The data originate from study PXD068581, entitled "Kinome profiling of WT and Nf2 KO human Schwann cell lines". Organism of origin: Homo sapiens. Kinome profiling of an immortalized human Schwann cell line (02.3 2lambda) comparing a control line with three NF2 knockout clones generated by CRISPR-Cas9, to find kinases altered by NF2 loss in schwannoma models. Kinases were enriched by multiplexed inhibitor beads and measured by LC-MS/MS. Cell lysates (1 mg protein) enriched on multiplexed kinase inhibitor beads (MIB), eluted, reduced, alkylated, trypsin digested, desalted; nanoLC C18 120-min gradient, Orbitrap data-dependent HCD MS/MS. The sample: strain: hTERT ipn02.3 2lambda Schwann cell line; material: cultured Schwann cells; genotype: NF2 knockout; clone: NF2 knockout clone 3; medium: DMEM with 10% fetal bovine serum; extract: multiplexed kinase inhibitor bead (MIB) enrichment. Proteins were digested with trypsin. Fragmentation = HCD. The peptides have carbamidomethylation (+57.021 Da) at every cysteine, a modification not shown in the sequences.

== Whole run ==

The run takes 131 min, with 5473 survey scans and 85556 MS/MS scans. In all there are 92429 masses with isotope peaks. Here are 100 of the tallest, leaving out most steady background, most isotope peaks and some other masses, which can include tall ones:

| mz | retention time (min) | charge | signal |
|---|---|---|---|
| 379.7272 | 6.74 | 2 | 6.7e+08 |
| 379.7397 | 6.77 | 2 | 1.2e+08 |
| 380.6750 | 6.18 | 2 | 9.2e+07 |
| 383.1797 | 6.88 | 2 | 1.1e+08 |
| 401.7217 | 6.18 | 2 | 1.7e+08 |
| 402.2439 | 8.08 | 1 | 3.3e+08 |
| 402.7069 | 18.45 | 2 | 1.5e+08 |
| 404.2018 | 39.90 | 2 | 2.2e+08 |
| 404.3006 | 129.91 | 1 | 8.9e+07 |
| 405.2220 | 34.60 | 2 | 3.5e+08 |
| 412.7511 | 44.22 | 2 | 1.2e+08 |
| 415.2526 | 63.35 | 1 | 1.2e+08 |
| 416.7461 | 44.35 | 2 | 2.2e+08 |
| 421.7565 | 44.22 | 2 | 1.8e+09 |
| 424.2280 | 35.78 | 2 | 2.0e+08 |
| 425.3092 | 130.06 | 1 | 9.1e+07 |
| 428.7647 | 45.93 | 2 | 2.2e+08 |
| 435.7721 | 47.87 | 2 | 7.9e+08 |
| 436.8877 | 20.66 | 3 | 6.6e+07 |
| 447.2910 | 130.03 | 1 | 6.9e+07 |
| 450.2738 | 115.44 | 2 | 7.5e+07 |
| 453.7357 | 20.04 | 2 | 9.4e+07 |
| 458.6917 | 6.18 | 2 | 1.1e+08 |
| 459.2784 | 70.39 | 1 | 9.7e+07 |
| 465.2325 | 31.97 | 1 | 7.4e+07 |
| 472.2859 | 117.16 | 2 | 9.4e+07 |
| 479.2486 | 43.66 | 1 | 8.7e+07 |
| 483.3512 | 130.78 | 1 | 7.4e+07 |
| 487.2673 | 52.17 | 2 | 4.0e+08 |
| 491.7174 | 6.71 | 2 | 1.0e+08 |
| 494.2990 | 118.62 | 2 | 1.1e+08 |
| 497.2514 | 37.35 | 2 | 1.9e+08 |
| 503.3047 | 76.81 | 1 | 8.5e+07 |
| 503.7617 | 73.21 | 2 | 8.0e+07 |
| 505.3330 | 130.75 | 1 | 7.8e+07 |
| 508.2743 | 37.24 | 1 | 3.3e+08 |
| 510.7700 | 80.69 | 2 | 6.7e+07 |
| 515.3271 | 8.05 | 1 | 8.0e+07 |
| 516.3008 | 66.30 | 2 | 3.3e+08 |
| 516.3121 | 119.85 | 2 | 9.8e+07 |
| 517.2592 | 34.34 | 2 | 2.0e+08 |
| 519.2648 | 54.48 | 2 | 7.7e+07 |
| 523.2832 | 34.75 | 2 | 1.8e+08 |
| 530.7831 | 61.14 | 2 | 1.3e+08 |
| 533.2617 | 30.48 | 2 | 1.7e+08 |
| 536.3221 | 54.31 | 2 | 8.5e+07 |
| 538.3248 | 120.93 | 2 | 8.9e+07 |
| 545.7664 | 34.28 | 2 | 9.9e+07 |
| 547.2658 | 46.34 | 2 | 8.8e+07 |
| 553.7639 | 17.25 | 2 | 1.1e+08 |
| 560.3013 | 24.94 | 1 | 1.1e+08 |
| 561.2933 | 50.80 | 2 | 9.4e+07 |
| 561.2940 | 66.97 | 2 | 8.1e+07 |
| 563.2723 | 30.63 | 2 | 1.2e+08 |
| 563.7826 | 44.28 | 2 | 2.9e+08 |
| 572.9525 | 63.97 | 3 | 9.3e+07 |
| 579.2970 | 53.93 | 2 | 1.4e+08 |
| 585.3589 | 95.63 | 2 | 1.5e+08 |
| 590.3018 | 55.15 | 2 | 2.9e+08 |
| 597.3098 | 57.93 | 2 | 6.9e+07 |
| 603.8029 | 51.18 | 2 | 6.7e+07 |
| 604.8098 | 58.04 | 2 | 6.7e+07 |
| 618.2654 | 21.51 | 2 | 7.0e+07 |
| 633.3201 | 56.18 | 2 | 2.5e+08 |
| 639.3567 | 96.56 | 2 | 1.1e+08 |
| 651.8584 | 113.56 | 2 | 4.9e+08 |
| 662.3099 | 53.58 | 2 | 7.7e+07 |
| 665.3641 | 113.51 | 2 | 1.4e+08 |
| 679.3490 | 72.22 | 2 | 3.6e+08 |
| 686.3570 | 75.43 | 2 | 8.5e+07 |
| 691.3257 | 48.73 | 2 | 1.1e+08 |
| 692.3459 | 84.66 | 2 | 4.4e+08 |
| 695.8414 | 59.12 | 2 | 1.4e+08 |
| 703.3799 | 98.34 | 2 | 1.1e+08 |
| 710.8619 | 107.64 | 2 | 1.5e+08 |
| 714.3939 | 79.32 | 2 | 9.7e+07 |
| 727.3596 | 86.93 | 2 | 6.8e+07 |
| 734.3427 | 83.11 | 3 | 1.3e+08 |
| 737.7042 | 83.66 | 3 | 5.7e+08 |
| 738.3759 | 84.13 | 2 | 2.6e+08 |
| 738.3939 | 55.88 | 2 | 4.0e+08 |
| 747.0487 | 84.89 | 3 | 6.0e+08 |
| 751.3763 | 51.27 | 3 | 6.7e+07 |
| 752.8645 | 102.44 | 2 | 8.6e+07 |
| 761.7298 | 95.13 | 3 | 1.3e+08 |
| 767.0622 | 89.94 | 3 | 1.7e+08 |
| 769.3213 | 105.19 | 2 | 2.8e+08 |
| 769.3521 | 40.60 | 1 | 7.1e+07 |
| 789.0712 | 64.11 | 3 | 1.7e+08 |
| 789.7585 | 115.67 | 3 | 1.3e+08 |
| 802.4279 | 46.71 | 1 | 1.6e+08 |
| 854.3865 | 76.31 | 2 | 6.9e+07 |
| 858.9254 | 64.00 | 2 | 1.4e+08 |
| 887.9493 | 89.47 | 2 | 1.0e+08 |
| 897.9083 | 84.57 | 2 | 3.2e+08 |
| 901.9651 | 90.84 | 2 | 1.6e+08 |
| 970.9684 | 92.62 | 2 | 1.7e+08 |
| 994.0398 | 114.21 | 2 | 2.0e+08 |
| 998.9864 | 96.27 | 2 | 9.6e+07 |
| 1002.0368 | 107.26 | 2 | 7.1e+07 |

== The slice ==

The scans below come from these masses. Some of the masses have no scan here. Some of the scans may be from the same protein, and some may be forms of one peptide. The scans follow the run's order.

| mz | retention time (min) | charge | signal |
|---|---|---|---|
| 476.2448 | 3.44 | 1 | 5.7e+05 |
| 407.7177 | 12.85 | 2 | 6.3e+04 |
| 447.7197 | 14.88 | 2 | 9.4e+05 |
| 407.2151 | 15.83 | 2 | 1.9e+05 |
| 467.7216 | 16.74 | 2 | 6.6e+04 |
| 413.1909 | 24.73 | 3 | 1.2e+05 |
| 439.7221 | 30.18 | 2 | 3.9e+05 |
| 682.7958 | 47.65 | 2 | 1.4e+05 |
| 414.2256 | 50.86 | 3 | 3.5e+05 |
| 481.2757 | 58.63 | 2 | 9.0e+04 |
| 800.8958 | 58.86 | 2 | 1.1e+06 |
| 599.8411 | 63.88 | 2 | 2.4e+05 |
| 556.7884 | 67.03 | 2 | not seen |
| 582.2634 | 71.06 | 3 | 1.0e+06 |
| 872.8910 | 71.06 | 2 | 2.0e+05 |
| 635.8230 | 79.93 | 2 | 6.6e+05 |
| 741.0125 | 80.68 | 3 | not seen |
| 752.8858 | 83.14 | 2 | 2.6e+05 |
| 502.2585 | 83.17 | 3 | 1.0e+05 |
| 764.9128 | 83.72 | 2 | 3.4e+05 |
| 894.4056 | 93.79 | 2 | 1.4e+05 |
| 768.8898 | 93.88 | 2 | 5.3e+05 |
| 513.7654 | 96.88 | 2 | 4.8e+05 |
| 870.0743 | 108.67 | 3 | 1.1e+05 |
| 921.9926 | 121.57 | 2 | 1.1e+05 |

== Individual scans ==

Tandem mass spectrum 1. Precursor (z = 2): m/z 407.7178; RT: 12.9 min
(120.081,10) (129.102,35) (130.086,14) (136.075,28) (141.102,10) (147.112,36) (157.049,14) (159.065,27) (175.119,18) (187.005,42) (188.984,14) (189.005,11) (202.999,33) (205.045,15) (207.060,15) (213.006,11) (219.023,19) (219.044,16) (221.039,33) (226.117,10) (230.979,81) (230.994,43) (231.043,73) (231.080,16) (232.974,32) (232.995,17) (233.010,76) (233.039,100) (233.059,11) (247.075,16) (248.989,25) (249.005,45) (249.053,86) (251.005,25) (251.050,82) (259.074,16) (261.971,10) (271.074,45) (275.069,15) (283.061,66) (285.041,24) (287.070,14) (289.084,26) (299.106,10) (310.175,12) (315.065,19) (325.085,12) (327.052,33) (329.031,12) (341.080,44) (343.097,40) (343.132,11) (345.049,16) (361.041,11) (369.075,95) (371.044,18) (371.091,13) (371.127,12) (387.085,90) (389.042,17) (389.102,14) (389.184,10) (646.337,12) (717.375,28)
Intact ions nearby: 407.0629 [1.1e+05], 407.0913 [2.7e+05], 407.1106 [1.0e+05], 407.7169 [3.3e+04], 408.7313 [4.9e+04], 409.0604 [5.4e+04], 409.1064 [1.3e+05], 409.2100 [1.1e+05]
Interpretation: PAEEQLK [45%]
Protein: Importin-11 (IPO11, Q9UI26), if the peptide is right
Fragment assignments:
ion	m/z
y1	147.112
y5	646.337
y6	717.375
y1-18	129.102
y1-17	130.086
a2	141.102

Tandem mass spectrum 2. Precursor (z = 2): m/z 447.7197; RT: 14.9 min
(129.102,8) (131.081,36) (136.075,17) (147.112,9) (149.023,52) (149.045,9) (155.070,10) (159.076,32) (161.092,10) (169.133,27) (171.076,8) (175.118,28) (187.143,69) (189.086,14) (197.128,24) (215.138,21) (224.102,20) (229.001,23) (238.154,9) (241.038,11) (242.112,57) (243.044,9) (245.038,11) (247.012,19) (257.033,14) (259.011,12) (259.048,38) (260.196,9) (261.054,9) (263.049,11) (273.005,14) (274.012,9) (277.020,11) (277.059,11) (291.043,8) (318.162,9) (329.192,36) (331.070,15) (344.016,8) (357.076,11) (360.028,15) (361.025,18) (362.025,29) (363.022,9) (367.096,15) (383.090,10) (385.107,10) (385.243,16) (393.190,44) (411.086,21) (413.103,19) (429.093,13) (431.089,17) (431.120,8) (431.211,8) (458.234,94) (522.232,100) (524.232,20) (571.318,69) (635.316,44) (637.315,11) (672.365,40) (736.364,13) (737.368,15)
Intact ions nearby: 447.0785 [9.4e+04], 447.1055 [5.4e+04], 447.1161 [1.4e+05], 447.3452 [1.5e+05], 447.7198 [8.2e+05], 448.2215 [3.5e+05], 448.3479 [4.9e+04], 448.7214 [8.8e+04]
Interpretation: ASTLEAM(+15.99)R [99%]
Protein: Mitogen-activated protein kinase 3 (MAPK3, P27361)
Fragment assignments:
ion	m/z
y1	175.118
y3	393.190
y4	522.232
y5	635.316
y5^2+	318.162
y6	736.364
b2	159.076
y3-64	329.192
y4-64	458.234
y5-64	571.318
y6-64	672.365
b3-18	242.112
a2	131.081
int. STLE	431.211

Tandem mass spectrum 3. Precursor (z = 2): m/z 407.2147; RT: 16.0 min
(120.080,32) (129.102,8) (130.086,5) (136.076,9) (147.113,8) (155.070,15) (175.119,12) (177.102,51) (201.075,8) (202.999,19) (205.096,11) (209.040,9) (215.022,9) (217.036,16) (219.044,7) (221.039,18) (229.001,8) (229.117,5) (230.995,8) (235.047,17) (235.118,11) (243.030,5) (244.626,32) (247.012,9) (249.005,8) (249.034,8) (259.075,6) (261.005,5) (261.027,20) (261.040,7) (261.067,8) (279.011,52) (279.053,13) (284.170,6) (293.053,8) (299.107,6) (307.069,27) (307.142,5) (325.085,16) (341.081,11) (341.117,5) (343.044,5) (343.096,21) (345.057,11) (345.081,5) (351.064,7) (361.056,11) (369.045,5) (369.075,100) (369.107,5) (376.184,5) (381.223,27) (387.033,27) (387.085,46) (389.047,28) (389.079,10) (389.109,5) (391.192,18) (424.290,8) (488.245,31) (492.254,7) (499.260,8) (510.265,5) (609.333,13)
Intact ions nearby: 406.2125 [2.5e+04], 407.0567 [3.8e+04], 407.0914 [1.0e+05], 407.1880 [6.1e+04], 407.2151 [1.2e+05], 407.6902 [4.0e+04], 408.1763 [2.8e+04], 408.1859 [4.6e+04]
Interpretation: GFVEPHK [80%]
Protein: Importin-11 (IPO11, Q9UI26), if the peptide is right
Fragment assignments:
ion	m/z
y1	147.113
y2	284.170
y3	381.223
y4	510.265
y5	609.333
b2	205.096
y1-18	129.102
y1-17	130.086
y4-18	492.254
a2	177.102
imm F	120.080

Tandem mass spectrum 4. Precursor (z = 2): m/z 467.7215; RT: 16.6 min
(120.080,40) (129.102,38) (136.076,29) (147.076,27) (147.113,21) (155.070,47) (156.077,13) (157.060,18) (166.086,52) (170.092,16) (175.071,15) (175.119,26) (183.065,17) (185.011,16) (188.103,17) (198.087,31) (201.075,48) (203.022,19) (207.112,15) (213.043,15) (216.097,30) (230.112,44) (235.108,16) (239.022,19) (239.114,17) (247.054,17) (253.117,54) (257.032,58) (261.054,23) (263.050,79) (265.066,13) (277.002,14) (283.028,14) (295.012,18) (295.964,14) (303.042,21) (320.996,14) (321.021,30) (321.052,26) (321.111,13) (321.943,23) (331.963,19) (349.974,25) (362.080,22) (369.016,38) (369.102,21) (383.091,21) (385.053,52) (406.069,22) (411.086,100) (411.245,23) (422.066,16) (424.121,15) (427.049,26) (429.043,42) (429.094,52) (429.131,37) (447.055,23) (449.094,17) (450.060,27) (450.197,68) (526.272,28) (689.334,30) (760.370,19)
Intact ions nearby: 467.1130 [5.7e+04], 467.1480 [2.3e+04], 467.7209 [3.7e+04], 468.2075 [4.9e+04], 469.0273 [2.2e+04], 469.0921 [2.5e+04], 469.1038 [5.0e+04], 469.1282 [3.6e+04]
Interpretation: SSAYDHVR [80%]
Protein: Mitogen-activated protein kinase 3 (MAPK3, P27361), if the peptide is right
Fragment assignments:
ion	m/z
y1	175.119
y3	411.245
y4	526.272
y5	689.334
y6	760.370
b2	175.071
b2-18	157.060
a2	147.076
imm Y	136.076

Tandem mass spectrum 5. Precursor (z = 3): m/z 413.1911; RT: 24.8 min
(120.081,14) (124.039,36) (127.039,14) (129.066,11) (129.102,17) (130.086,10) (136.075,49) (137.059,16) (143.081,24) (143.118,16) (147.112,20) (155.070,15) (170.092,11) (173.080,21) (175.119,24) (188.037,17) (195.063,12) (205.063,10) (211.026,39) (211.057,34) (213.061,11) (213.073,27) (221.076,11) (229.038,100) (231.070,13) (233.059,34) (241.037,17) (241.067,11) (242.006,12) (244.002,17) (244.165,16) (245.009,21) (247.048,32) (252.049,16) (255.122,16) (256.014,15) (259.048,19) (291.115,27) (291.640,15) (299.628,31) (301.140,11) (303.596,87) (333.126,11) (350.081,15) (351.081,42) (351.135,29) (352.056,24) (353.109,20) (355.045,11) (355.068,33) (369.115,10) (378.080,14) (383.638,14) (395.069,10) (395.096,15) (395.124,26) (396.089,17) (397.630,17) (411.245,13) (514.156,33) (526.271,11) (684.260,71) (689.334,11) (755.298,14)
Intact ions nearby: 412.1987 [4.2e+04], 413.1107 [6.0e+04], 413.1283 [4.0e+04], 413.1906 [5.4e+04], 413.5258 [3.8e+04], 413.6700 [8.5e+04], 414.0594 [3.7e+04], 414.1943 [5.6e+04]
Interpretation: GM(+15.99)VSSAYDHVR [75%]
Protein: Mitogen-activated protein kinase 3 (MAPK3, P27361), if the peptide is right
Fragment assignments:
ion	m/z
y1	175.119
y3	411.245
y4	526.271
y5	689.334
b2	205.063
imm Y	136.075

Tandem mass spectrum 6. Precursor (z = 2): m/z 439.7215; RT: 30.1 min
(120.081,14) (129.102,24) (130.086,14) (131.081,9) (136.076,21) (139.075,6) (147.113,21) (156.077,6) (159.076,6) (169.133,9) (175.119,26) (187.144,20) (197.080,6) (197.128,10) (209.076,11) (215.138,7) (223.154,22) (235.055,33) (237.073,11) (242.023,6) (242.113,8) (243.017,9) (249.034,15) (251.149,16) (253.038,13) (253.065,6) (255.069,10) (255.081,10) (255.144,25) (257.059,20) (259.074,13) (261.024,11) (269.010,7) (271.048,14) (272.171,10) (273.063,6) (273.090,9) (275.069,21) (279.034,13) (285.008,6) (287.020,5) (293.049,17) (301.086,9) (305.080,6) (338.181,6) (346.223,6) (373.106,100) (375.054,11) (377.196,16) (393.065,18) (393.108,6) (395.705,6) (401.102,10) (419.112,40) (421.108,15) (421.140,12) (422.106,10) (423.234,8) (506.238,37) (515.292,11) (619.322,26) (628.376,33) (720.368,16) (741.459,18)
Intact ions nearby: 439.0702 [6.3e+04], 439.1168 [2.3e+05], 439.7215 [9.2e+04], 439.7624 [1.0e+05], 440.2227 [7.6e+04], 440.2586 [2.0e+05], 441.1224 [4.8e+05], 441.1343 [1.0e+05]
Against scan 2, the neutral mass is about 16.00 Da lighter. Recurring here: scan 2's b2 and y1. Moved by the same mass: that scan's y3 to 377.196, y4 to 506.238, y5 to 619.322, y6 to 720.368.
Interpretation: ASTLEAMR [99%]
Protein: Mitogen-activated protein kinase 3 (MAPK3, P27361)
Fragment assignments:
ion	m/z
y1	175.119
y3	377.196
y4	506.238
y5	619.322
y6	720.368
b2	159.076
b3-18	242.113
a2	131.081

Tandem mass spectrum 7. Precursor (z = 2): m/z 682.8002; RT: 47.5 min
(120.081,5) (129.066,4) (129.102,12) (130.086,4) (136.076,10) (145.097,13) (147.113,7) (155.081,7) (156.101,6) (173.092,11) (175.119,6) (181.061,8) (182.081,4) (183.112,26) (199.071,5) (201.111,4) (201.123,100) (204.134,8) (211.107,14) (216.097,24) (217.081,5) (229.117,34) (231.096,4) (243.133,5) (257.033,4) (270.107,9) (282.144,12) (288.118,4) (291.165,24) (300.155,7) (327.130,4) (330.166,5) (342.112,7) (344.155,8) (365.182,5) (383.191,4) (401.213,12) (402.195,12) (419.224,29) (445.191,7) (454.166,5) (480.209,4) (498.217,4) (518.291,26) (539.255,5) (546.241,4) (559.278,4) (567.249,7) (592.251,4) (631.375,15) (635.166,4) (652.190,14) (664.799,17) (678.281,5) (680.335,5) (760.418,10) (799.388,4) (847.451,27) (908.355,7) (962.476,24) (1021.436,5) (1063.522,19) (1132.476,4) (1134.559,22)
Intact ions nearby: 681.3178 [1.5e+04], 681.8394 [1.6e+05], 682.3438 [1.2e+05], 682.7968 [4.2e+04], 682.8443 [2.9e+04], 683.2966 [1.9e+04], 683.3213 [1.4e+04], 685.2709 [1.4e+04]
Interpretation: SQQLSNDHICY [85%]
Protein: Mitogen-activated protein kinase 3 (MAPK3, P27361)
Fragment assignments:
ion	m/z
y1	182.081
y2	342.112
y4	592.251
y7	908.355
y8	1021.436
b2	216.097
b3	344.155
y9-17	1132.476
b2-17	199.071
b3-17	327.130
imm Y	136.076

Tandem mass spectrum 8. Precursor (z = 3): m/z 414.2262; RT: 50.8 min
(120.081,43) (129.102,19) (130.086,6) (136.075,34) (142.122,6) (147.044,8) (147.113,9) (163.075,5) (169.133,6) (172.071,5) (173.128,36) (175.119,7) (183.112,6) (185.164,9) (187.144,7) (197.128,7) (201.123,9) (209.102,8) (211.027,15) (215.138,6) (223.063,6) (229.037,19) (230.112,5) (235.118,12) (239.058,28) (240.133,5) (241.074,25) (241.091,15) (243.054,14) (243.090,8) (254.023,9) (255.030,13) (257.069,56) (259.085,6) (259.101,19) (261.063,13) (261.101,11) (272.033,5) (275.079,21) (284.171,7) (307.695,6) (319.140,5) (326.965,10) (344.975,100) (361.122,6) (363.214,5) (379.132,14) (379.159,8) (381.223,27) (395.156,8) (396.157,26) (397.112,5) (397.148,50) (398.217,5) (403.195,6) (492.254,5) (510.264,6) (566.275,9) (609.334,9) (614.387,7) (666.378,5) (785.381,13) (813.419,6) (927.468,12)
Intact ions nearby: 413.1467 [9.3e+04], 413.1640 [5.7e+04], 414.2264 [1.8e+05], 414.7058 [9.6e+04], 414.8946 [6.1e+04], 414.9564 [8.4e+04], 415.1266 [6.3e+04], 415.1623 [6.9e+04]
Interpretation: LTVNGFVEPHK [99%]
Protein: Importin-11 (IPO11, Q9UI26)
Fragment assignments:
ion	m/z
y1	147.113
y2	284.171
y3	381.223
y4	510.264
y5	609.334
y7	813.419
y8	927.468
b2	215.138
y1-18	129.102
y1-17	130.086
y3-18	363.214
y4-18	492.254
b2-18	197.128
a2	187.144
imm F	120.081

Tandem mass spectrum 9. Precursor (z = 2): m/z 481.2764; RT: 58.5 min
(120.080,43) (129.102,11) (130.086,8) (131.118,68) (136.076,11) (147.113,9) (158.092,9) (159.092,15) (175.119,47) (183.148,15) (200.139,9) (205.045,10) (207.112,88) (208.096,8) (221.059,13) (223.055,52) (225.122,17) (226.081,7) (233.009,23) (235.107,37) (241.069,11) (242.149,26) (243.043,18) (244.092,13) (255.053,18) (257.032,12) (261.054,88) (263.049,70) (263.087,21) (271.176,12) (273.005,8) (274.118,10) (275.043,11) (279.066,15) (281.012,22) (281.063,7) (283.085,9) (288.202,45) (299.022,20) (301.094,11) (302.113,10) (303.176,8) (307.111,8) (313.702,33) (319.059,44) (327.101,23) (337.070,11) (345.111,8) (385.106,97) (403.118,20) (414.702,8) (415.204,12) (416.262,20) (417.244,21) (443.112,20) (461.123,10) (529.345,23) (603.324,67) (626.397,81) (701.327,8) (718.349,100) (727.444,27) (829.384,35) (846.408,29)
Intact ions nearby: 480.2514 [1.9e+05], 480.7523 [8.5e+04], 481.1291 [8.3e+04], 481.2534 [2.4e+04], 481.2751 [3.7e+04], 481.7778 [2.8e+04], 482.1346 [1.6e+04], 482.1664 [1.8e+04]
Interpretation: SFTPLIQR [99%]
Protein: Importin-11 (IPO11, Q9UI26)
Fragment assignments:
ion	m/z
y1	175.119
y2	303.176
y3	416.262
y4	529.345
y5	626.397
y5^2+	313.702
y6	727.444
b2	235.107
y1-17	158.092
a2	207.112
imm F	120.080

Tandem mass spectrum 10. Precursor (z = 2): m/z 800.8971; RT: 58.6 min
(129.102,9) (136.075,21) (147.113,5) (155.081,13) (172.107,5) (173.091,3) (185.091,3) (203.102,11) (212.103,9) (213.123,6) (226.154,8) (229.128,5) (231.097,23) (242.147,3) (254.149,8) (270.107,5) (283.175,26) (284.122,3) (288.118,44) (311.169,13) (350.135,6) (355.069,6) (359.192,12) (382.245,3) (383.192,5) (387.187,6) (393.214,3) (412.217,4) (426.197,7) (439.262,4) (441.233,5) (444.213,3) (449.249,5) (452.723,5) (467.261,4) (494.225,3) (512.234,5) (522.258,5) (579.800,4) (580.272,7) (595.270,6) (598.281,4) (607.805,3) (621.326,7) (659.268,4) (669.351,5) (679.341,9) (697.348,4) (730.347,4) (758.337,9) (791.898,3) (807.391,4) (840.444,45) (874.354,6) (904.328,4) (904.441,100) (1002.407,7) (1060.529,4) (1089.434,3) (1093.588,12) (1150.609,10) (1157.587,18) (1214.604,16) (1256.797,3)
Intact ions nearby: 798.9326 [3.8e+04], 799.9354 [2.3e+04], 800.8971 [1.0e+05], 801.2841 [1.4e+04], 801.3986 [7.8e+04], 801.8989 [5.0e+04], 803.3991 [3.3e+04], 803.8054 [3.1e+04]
Interpretation: TEGVGPGVPGEVEM(+15.99)VK [99%]
Protein: Mitogen-activated protein kinase 3 (MAPK3, P27361)
Fragment assignments:
ion	m/z
y1	147.113
y3	393.214
y4	522.258
y5	621.326
y7	807.391
y8	904.441
y8^2+	452.723
y10	1060.529
y11	1157.587
y12	1214.604
y12^2+	607.805
b2	231.097
b3	288.118
b4	387.187
b5	444.213
b7	598.281
b8	697.348
y1-18	129.102
y8-64	840.444
y11-64	1093.588
y12-64	1150.609
b3-18	270.107
b5-18	426.197
b7-18	580.272
b8-18	679.341
a2	203.102
a4	359.192
a8	669.351
precursor-18^2+	791.898
int. GP	155.081
int. GPG	212.103
int. VGP	254.149
int. PGE	284.122
int. GVGP	311.169
int. VPGE	383.192
int. PGEVE	512.234
int. PGEVEM(+15.99)	659.268

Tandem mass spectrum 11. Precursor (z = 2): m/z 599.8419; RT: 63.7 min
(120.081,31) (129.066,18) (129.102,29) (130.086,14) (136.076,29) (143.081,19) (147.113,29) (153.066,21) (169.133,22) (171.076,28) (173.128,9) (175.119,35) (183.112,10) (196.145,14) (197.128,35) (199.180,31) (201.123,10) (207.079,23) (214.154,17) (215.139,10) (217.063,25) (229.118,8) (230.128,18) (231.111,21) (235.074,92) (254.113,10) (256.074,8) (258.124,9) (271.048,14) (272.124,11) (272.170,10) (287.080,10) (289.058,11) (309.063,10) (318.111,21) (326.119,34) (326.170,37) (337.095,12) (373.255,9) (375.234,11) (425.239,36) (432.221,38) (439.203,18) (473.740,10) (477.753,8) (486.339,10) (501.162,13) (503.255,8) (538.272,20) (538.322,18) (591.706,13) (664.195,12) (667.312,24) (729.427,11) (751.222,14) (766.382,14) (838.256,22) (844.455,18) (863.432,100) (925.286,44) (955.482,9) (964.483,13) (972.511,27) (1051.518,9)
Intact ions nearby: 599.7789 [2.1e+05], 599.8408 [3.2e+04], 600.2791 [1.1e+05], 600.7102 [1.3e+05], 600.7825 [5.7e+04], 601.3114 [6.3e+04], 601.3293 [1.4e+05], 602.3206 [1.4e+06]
Interpretation: LLQDQDLVVR [90%]
Protein: Importin-11 (IPO11, Q9UI26)
Fragment assignments:
ion	m/z
y1	175.119
y3	373.255
y4	486.339
y6	729.427
y7	844.455
y8	972.511
y8-17	955.482
y8-18^2+	477.753
a2	199.180

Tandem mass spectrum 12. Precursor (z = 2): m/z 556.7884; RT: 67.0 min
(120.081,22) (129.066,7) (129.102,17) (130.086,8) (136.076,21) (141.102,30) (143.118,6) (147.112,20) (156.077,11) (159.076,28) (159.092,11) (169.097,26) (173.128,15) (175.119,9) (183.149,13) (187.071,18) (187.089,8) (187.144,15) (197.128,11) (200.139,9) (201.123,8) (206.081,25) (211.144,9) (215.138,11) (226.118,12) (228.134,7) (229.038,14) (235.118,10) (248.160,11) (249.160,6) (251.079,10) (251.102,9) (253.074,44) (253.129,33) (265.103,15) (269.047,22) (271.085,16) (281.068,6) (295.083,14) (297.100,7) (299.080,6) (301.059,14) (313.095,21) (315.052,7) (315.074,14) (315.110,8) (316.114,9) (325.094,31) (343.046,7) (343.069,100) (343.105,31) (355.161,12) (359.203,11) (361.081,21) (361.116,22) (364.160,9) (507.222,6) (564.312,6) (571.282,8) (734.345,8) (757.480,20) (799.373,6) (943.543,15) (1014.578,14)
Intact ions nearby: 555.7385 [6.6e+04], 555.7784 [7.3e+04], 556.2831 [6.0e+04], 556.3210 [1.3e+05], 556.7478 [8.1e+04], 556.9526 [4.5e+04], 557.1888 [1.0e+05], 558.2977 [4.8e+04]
Compared with scan 8, the neutral mass is about 128.09 Da lighter. Shared peaks include that scan's b2. Moved by the same mass: that scan's y2 to 156.077 (y1 here), y3 to 253.129 (y2 here), y8 to 799.373 (y7 here).
Interpretation: LTVNGFVEPH [75%]
Protein: Importin-11 (IPO11, Q9UI26), if the peptide is right
Fragment assignments:
ion	m/z
y1	156.077
y2	253.129
y7	799.373
b2	215.138
y2-18	235.118
y3-18	364.160
b2-18	197.128
a2	187.144
imm F	120.081

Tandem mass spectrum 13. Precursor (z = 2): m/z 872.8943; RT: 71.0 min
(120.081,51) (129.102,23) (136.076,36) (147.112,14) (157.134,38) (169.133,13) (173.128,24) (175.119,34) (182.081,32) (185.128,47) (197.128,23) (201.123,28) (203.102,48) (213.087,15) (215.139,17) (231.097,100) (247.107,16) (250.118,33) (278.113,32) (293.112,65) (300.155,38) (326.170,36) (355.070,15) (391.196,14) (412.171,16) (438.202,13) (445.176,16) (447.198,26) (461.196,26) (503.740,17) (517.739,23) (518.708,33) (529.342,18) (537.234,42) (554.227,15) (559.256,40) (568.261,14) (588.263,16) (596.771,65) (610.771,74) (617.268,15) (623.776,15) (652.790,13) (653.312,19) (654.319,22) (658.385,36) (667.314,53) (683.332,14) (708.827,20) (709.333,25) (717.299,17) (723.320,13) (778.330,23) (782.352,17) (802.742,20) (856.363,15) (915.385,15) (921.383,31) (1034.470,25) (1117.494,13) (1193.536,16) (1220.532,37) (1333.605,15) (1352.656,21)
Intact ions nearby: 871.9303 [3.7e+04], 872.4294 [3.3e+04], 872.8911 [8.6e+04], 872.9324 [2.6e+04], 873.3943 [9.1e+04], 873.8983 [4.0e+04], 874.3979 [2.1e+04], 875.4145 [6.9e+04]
Interpretation: IADPEHDHTGFLTEY [99%]
Protein: Mitogen-activated protein kinase 3 (MAPK3, P27361)
Fragment assignments:
ion	m/z
y1	182.081
y3	412.171
y12^2+	723.320
b2	185.128
b3	300.155
b7	778.330
b8	915.385
b10^2+	537.234
b11	1220.532
b11^2+	610.771
b12	1333.605
b12^2+	667.314
b14^2+	782.352
y2-18	293.112
y5-18	654.319
b13-18^2+	708.827
a2	157.134
imm F	120.081
imm Y	136.076
b13-18^2+ iso1	709.333

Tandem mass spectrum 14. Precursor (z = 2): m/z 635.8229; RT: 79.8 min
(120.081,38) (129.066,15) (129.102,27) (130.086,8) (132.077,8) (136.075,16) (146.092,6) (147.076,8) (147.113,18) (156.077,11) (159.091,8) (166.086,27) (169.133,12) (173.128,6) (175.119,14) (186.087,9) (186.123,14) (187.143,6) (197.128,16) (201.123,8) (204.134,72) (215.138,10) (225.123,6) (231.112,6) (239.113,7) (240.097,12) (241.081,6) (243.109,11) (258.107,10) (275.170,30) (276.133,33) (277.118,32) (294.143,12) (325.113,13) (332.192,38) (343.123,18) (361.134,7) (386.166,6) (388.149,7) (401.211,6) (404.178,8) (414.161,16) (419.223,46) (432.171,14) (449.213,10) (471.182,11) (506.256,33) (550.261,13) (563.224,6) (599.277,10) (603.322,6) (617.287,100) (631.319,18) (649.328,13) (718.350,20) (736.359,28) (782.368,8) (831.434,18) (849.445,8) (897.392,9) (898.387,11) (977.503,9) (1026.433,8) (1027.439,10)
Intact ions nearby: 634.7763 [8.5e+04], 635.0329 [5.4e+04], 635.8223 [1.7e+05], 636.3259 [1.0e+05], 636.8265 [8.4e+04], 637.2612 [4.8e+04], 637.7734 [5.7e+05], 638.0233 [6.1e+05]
Interpretation: DPVHTVSLQQF [99%]
Protein: Importin-11 (IPO11, Q9UI26)
Fragment assignments:
ion	m/z
y1	166.086
y2	294.143
b4	449.213
b5	550.261
b6	649.328
b7	736.359
b8	849.445
b9	977.503
y2-18	276.133
y2-17	277.118
b6-18	631.319
b7-18	718.350
b8-18	831.434
imm F	120.081

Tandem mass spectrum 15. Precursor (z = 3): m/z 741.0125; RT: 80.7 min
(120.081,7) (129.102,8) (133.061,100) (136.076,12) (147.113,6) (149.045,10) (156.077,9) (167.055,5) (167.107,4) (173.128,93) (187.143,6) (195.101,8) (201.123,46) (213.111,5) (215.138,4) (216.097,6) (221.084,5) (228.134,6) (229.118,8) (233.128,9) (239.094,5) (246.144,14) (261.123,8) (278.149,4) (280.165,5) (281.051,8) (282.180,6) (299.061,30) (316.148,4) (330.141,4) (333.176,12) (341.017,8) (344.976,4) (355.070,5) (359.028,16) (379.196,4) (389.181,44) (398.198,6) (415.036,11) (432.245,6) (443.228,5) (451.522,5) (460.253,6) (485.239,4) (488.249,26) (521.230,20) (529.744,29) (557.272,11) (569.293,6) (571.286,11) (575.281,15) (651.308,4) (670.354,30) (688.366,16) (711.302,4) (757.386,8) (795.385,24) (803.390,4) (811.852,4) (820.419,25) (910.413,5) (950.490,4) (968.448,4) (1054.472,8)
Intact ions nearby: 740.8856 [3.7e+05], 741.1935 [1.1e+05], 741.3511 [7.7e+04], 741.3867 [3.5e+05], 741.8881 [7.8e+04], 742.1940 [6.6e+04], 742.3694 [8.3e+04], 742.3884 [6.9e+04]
Interpretation: ISVEGLHDVMTEDPETGTYK [90%]
Protein: Importin-11 (IPO11, Q9UI26)
Fragment assignments:
ion	m/z
y1	147.113
y5	569.293
y7	795.385
y7^2+	398.198
y8	910.413
y14^2+	811.852
y19^2+	1054.472
b2	201.123
b9	950.490
y1-18	129.102
b3-18	282.180
a2	173.128
int. SVE	316.148
imm Y	136.076

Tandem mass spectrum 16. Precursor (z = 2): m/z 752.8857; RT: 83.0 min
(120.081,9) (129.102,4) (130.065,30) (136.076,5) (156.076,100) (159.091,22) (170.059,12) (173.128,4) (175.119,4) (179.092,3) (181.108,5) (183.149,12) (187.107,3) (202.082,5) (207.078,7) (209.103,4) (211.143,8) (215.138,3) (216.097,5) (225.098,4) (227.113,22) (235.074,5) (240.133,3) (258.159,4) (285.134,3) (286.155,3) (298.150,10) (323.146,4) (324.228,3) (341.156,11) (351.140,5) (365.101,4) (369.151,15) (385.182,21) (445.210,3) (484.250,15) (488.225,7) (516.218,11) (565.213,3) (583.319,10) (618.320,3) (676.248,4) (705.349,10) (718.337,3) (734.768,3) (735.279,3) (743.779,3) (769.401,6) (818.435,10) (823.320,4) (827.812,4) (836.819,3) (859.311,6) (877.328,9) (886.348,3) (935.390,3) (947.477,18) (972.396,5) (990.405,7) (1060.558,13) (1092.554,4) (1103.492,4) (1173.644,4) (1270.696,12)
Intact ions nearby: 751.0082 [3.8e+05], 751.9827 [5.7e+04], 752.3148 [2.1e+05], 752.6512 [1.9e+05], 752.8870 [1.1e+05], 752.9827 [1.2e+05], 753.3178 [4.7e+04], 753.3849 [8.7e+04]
Interpretation: M(+15.99)SPLLELSSENLR [99%]
Protein: Importin-11 (IPO11, Q9UI26)
Fragment assignments:
ion	m/z
y1	175.119
y5	618.320
y6	705.349
y7	818.435
y8	947.477
y9	1060.558
y10	1173.644
y11	1270.696
b2	235.074
b4	445.210
a2	207.078

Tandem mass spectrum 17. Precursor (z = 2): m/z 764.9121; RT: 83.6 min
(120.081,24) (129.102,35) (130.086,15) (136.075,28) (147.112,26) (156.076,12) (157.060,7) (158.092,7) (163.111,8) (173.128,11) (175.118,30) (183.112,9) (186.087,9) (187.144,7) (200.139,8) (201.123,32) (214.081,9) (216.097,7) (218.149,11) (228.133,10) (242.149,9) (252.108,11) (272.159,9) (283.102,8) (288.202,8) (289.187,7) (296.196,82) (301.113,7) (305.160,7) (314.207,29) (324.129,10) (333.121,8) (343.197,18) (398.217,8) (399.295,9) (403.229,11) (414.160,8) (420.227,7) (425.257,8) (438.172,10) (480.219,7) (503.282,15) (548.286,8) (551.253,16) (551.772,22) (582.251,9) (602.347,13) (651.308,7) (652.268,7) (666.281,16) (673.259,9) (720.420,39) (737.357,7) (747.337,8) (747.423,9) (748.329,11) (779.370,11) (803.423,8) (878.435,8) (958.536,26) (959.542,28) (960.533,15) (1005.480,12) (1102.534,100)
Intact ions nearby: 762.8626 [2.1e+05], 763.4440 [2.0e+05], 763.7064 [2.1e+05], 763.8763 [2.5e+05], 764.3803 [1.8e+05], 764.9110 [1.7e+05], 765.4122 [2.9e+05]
Interpretation: LSLLPSDNSVIQDK [99%]
Protein: Importin-11 (IPO11, Q9UI26)
Fragment assignments:
ion	m/z
y1	147.112
y4	503.282
y5	602.347
y7	803.423
y9	1005.480
y10	1102.534
y10^2+	551.772
b2	201.123
b3	314.207
y1-18	129.102
y1-17	130.086
b2-18	183.112
b3-18	296.196
a2	173.128
int. PSDN	414.160

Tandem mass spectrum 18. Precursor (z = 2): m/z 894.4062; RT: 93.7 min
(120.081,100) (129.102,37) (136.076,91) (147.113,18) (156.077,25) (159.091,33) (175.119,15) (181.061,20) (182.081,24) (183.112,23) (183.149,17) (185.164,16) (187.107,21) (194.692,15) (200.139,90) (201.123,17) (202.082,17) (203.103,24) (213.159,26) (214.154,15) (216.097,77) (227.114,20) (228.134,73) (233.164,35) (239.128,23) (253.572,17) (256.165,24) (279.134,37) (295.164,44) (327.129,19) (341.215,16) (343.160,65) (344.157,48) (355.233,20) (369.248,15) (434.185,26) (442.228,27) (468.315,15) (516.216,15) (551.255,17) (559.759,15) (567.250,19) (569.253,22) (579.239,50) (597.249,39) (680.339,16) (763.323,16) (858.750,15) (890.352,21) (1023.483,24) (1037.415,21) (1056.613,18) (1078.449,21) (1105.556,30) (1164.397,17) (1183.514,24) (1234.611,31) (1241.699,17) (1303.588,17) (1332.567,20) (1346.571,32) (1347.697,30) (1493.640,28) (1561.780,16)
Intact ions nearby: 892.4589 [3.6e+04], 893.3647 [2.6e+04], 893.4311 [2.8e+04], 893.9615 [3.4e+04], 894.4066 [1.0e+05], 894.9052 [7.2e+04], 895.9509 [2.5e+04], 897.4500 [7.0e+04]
Compared with scan 7, this peptide measures about 423.21 Da heavier. The peaks in common include scan 7's b2, b3 and y1.
Interpretation: SQQLSNDHICYFLY [99%]
Protein: Mitogen-activated protein kinase 3 (MAPK3, P27361)
Fragment assignments:
ion	m/z
y1	182.081
y2	295.164
y3	442.228
b2	216.097
b3	344.157
b9	1023.483
b10	1183.514
b11	1346.571
b12	1493.640
b3-17	327.129
imm F	120.081
imm Y	136.076

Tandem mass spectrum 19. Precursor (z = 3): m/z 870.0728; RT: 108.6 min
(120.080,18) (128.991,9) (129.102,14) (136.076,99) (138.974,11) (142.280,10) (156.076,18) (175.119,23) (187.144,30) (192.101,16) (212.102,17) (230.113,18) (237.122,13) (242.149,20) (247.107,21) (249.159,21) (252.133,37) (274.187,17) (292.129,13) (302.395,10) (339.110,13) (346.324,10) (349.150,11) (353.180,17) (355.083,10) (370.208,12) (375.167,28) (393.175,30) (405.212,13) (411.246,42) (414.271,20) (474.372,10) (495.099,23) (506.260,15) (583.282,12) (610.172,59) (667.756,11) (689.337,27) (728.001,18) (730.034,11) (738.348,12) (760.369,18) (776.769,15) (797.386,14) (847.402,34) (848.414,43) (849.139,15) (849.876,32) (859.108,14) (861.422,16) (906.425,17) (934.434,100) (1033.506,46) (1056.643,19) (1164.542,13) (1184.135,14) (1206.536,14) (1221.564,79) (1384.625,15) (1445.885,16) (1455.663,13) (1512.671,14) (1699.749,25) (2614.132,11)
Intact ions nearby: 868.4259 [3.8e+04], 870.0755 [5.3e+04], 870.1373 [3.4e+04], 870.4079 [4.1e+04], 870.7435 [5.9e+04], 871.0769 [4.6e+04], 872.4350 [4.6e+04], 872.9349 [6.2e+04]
Interpretation: YTQLQYIGEGAYGMVSSAYDHVR [99%]
Protein: Mitogen-activated protein kinase 3 (MAPK3, P27361)
Fragment assignments:
ion	m/z
y1	175.119
y2	274.187
y3	411.246
y5	689.337
y6	760.369
y7	847.402
y8	934.434
y9	1033.506
y10	1164.542
y11	1221.564
y12	1384.625
y13	1455.663
y14	1512.671
y16^2+	849.876
y17^2+	906.425
b3	393.175
b4	506.260
b6	797.386
b2-18	247.107
b3-18	375.167
a2	237.122
int. TQ-18	212.102
int. TQ	230.113
int. QL	242.149
int. QY	292.129
int. GAYG	349.150
int. QLQ	370.208
int. LQY	405.212
imm Y	136.076

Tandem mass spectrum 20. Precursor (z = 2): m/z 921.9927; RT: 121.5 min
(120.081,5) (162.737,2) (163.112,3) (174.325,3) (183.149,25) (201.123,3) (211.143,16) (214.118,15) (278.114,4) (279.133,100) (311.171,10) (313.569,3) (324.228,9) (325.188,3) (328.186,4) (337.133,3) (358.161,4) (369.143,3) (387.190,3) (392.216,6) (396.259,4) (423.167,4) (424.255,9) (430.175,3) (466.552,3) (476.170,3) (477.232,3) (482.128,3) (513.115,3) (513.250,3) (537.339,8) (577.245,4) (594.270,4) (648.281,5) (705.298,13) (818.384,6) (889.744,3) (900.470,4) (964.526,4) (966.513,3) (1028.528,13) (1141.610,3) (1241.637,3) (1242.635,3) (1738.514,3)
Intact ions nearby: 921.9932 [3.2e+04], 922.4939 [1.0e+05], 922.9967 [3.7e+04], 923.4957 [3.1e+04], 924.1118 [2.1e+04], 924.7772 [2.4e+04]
Interpretation: VNPILGPQM(+15.99)FQPILPY [99%]
Protein: Importin-11 (IPO11, Q9UI26)
Fragment assignments:
ion	m/z
y2	279.133
y3	392.216
b2	214.118
b3	311.171
b4	424.255
b5	537.339
b9	966.513
b11	1241.637
a4	396.259
int. PI-28	183.149
int. PI	211.143
int. PIL	324.228
int. NPI	325.188
int. QM(+15.99)F	423.167
int. GPQM(+15.99)	430.175
int. PQM(+15.99)FQ	648.281
imm F	120.081
b11 iso1	1242.635

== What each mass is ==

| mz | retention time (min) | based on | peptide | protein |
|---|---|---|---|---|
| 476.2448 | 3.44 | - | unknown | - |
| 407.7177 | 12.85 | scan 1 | PAEEQLK (only a guess) | IPO11, if the peptide is right |
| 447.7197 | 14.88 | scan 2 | ASTLEAM(+15.99)R | MAPK3 |
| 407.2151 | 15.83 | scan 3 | GFVEPHK (uncertain) | IPO11, if the peptide is right |
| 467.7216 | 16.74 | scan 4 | SSAYDHVR (uncertain) | MAPK3, if the peptide is right |
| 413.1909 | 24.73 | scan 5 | GM(+15.99)VSSAYDHVR (uncertain) | MAPK3, if the peptide is right |
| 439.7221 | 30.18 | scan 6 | ASTLEAMR | MAPK3 |
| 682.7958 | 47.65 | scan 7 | SQQLSNDHICY | MAPK3 |
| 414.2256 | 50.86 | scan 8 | LTVNGFVEPHK | IPO11 |
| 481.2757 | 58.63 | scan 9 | SFTPLIQR | IPO11 |
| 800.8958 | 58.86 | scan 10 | TEGVGPGVPGEVEM(+15.99)VK | MAPK3 |
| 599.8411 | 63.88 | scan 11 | LLQDQDLVVR | IPO11 |
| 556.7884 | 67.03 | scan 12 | LTVNGFVEPH (uncertain) | IPO11, if the peptide is right |
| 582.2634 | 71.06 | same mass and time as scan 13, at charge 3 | IADPEHDHTGFLTEY | MAPK3 |
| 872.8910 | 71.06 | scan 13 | IADPEHDHTGFLTEY | MAPK3 |
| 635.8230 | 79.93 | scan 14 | DPVHTVSLQQF | IPO11 |
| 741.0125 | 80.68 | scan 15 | ISVEGLHDVMTEDPETGTYK | IPO11 |
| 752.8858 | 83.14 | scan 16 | M(+15.99)SPLLELSSENLR | IPO11 |
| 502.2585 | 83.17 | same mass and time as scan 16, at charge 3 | M(+15.99)SPLLELSSENLR | IPO11 |
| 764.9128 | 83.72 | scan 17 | LSLLPSDNSVIQDK | IPO11 |
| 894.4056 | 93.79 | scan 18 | SQQLSNDHICYFLY | MAPK3 |
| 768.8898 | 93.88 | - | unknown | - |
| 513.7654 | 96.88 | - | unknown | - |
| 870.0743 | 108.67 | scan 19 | YTQLQYIGEGAYGMVSSAYDHVR | MAPK3 |
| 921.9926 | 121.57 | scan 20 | VNPILGPQM(+15.99)FQPILPY | IPO11 |

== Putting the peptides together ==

- Scans 2, 6, 7, 10, 13, 18 and 19: 6 peptides of Mitogen-activated protein kinase 3 (MAPK3, P27361). These scans cover residues 17-32, 42-64, 109-116, 135-148 and 190-204 of its 379 residues. Scans 4 and 5 may belong here too.
- Scans 8, 9, 11, 14, 15, 16, 17 and 20: 8 peptides of Importin-11 (IPO11, Q9UI26). These scans cover residues 221-231, 287-294, 523-532, 692-704, 758-773, 853-866, 873-892 and 926-936 of its 975 residues. Scans 1, 3 and 12 may belong here too.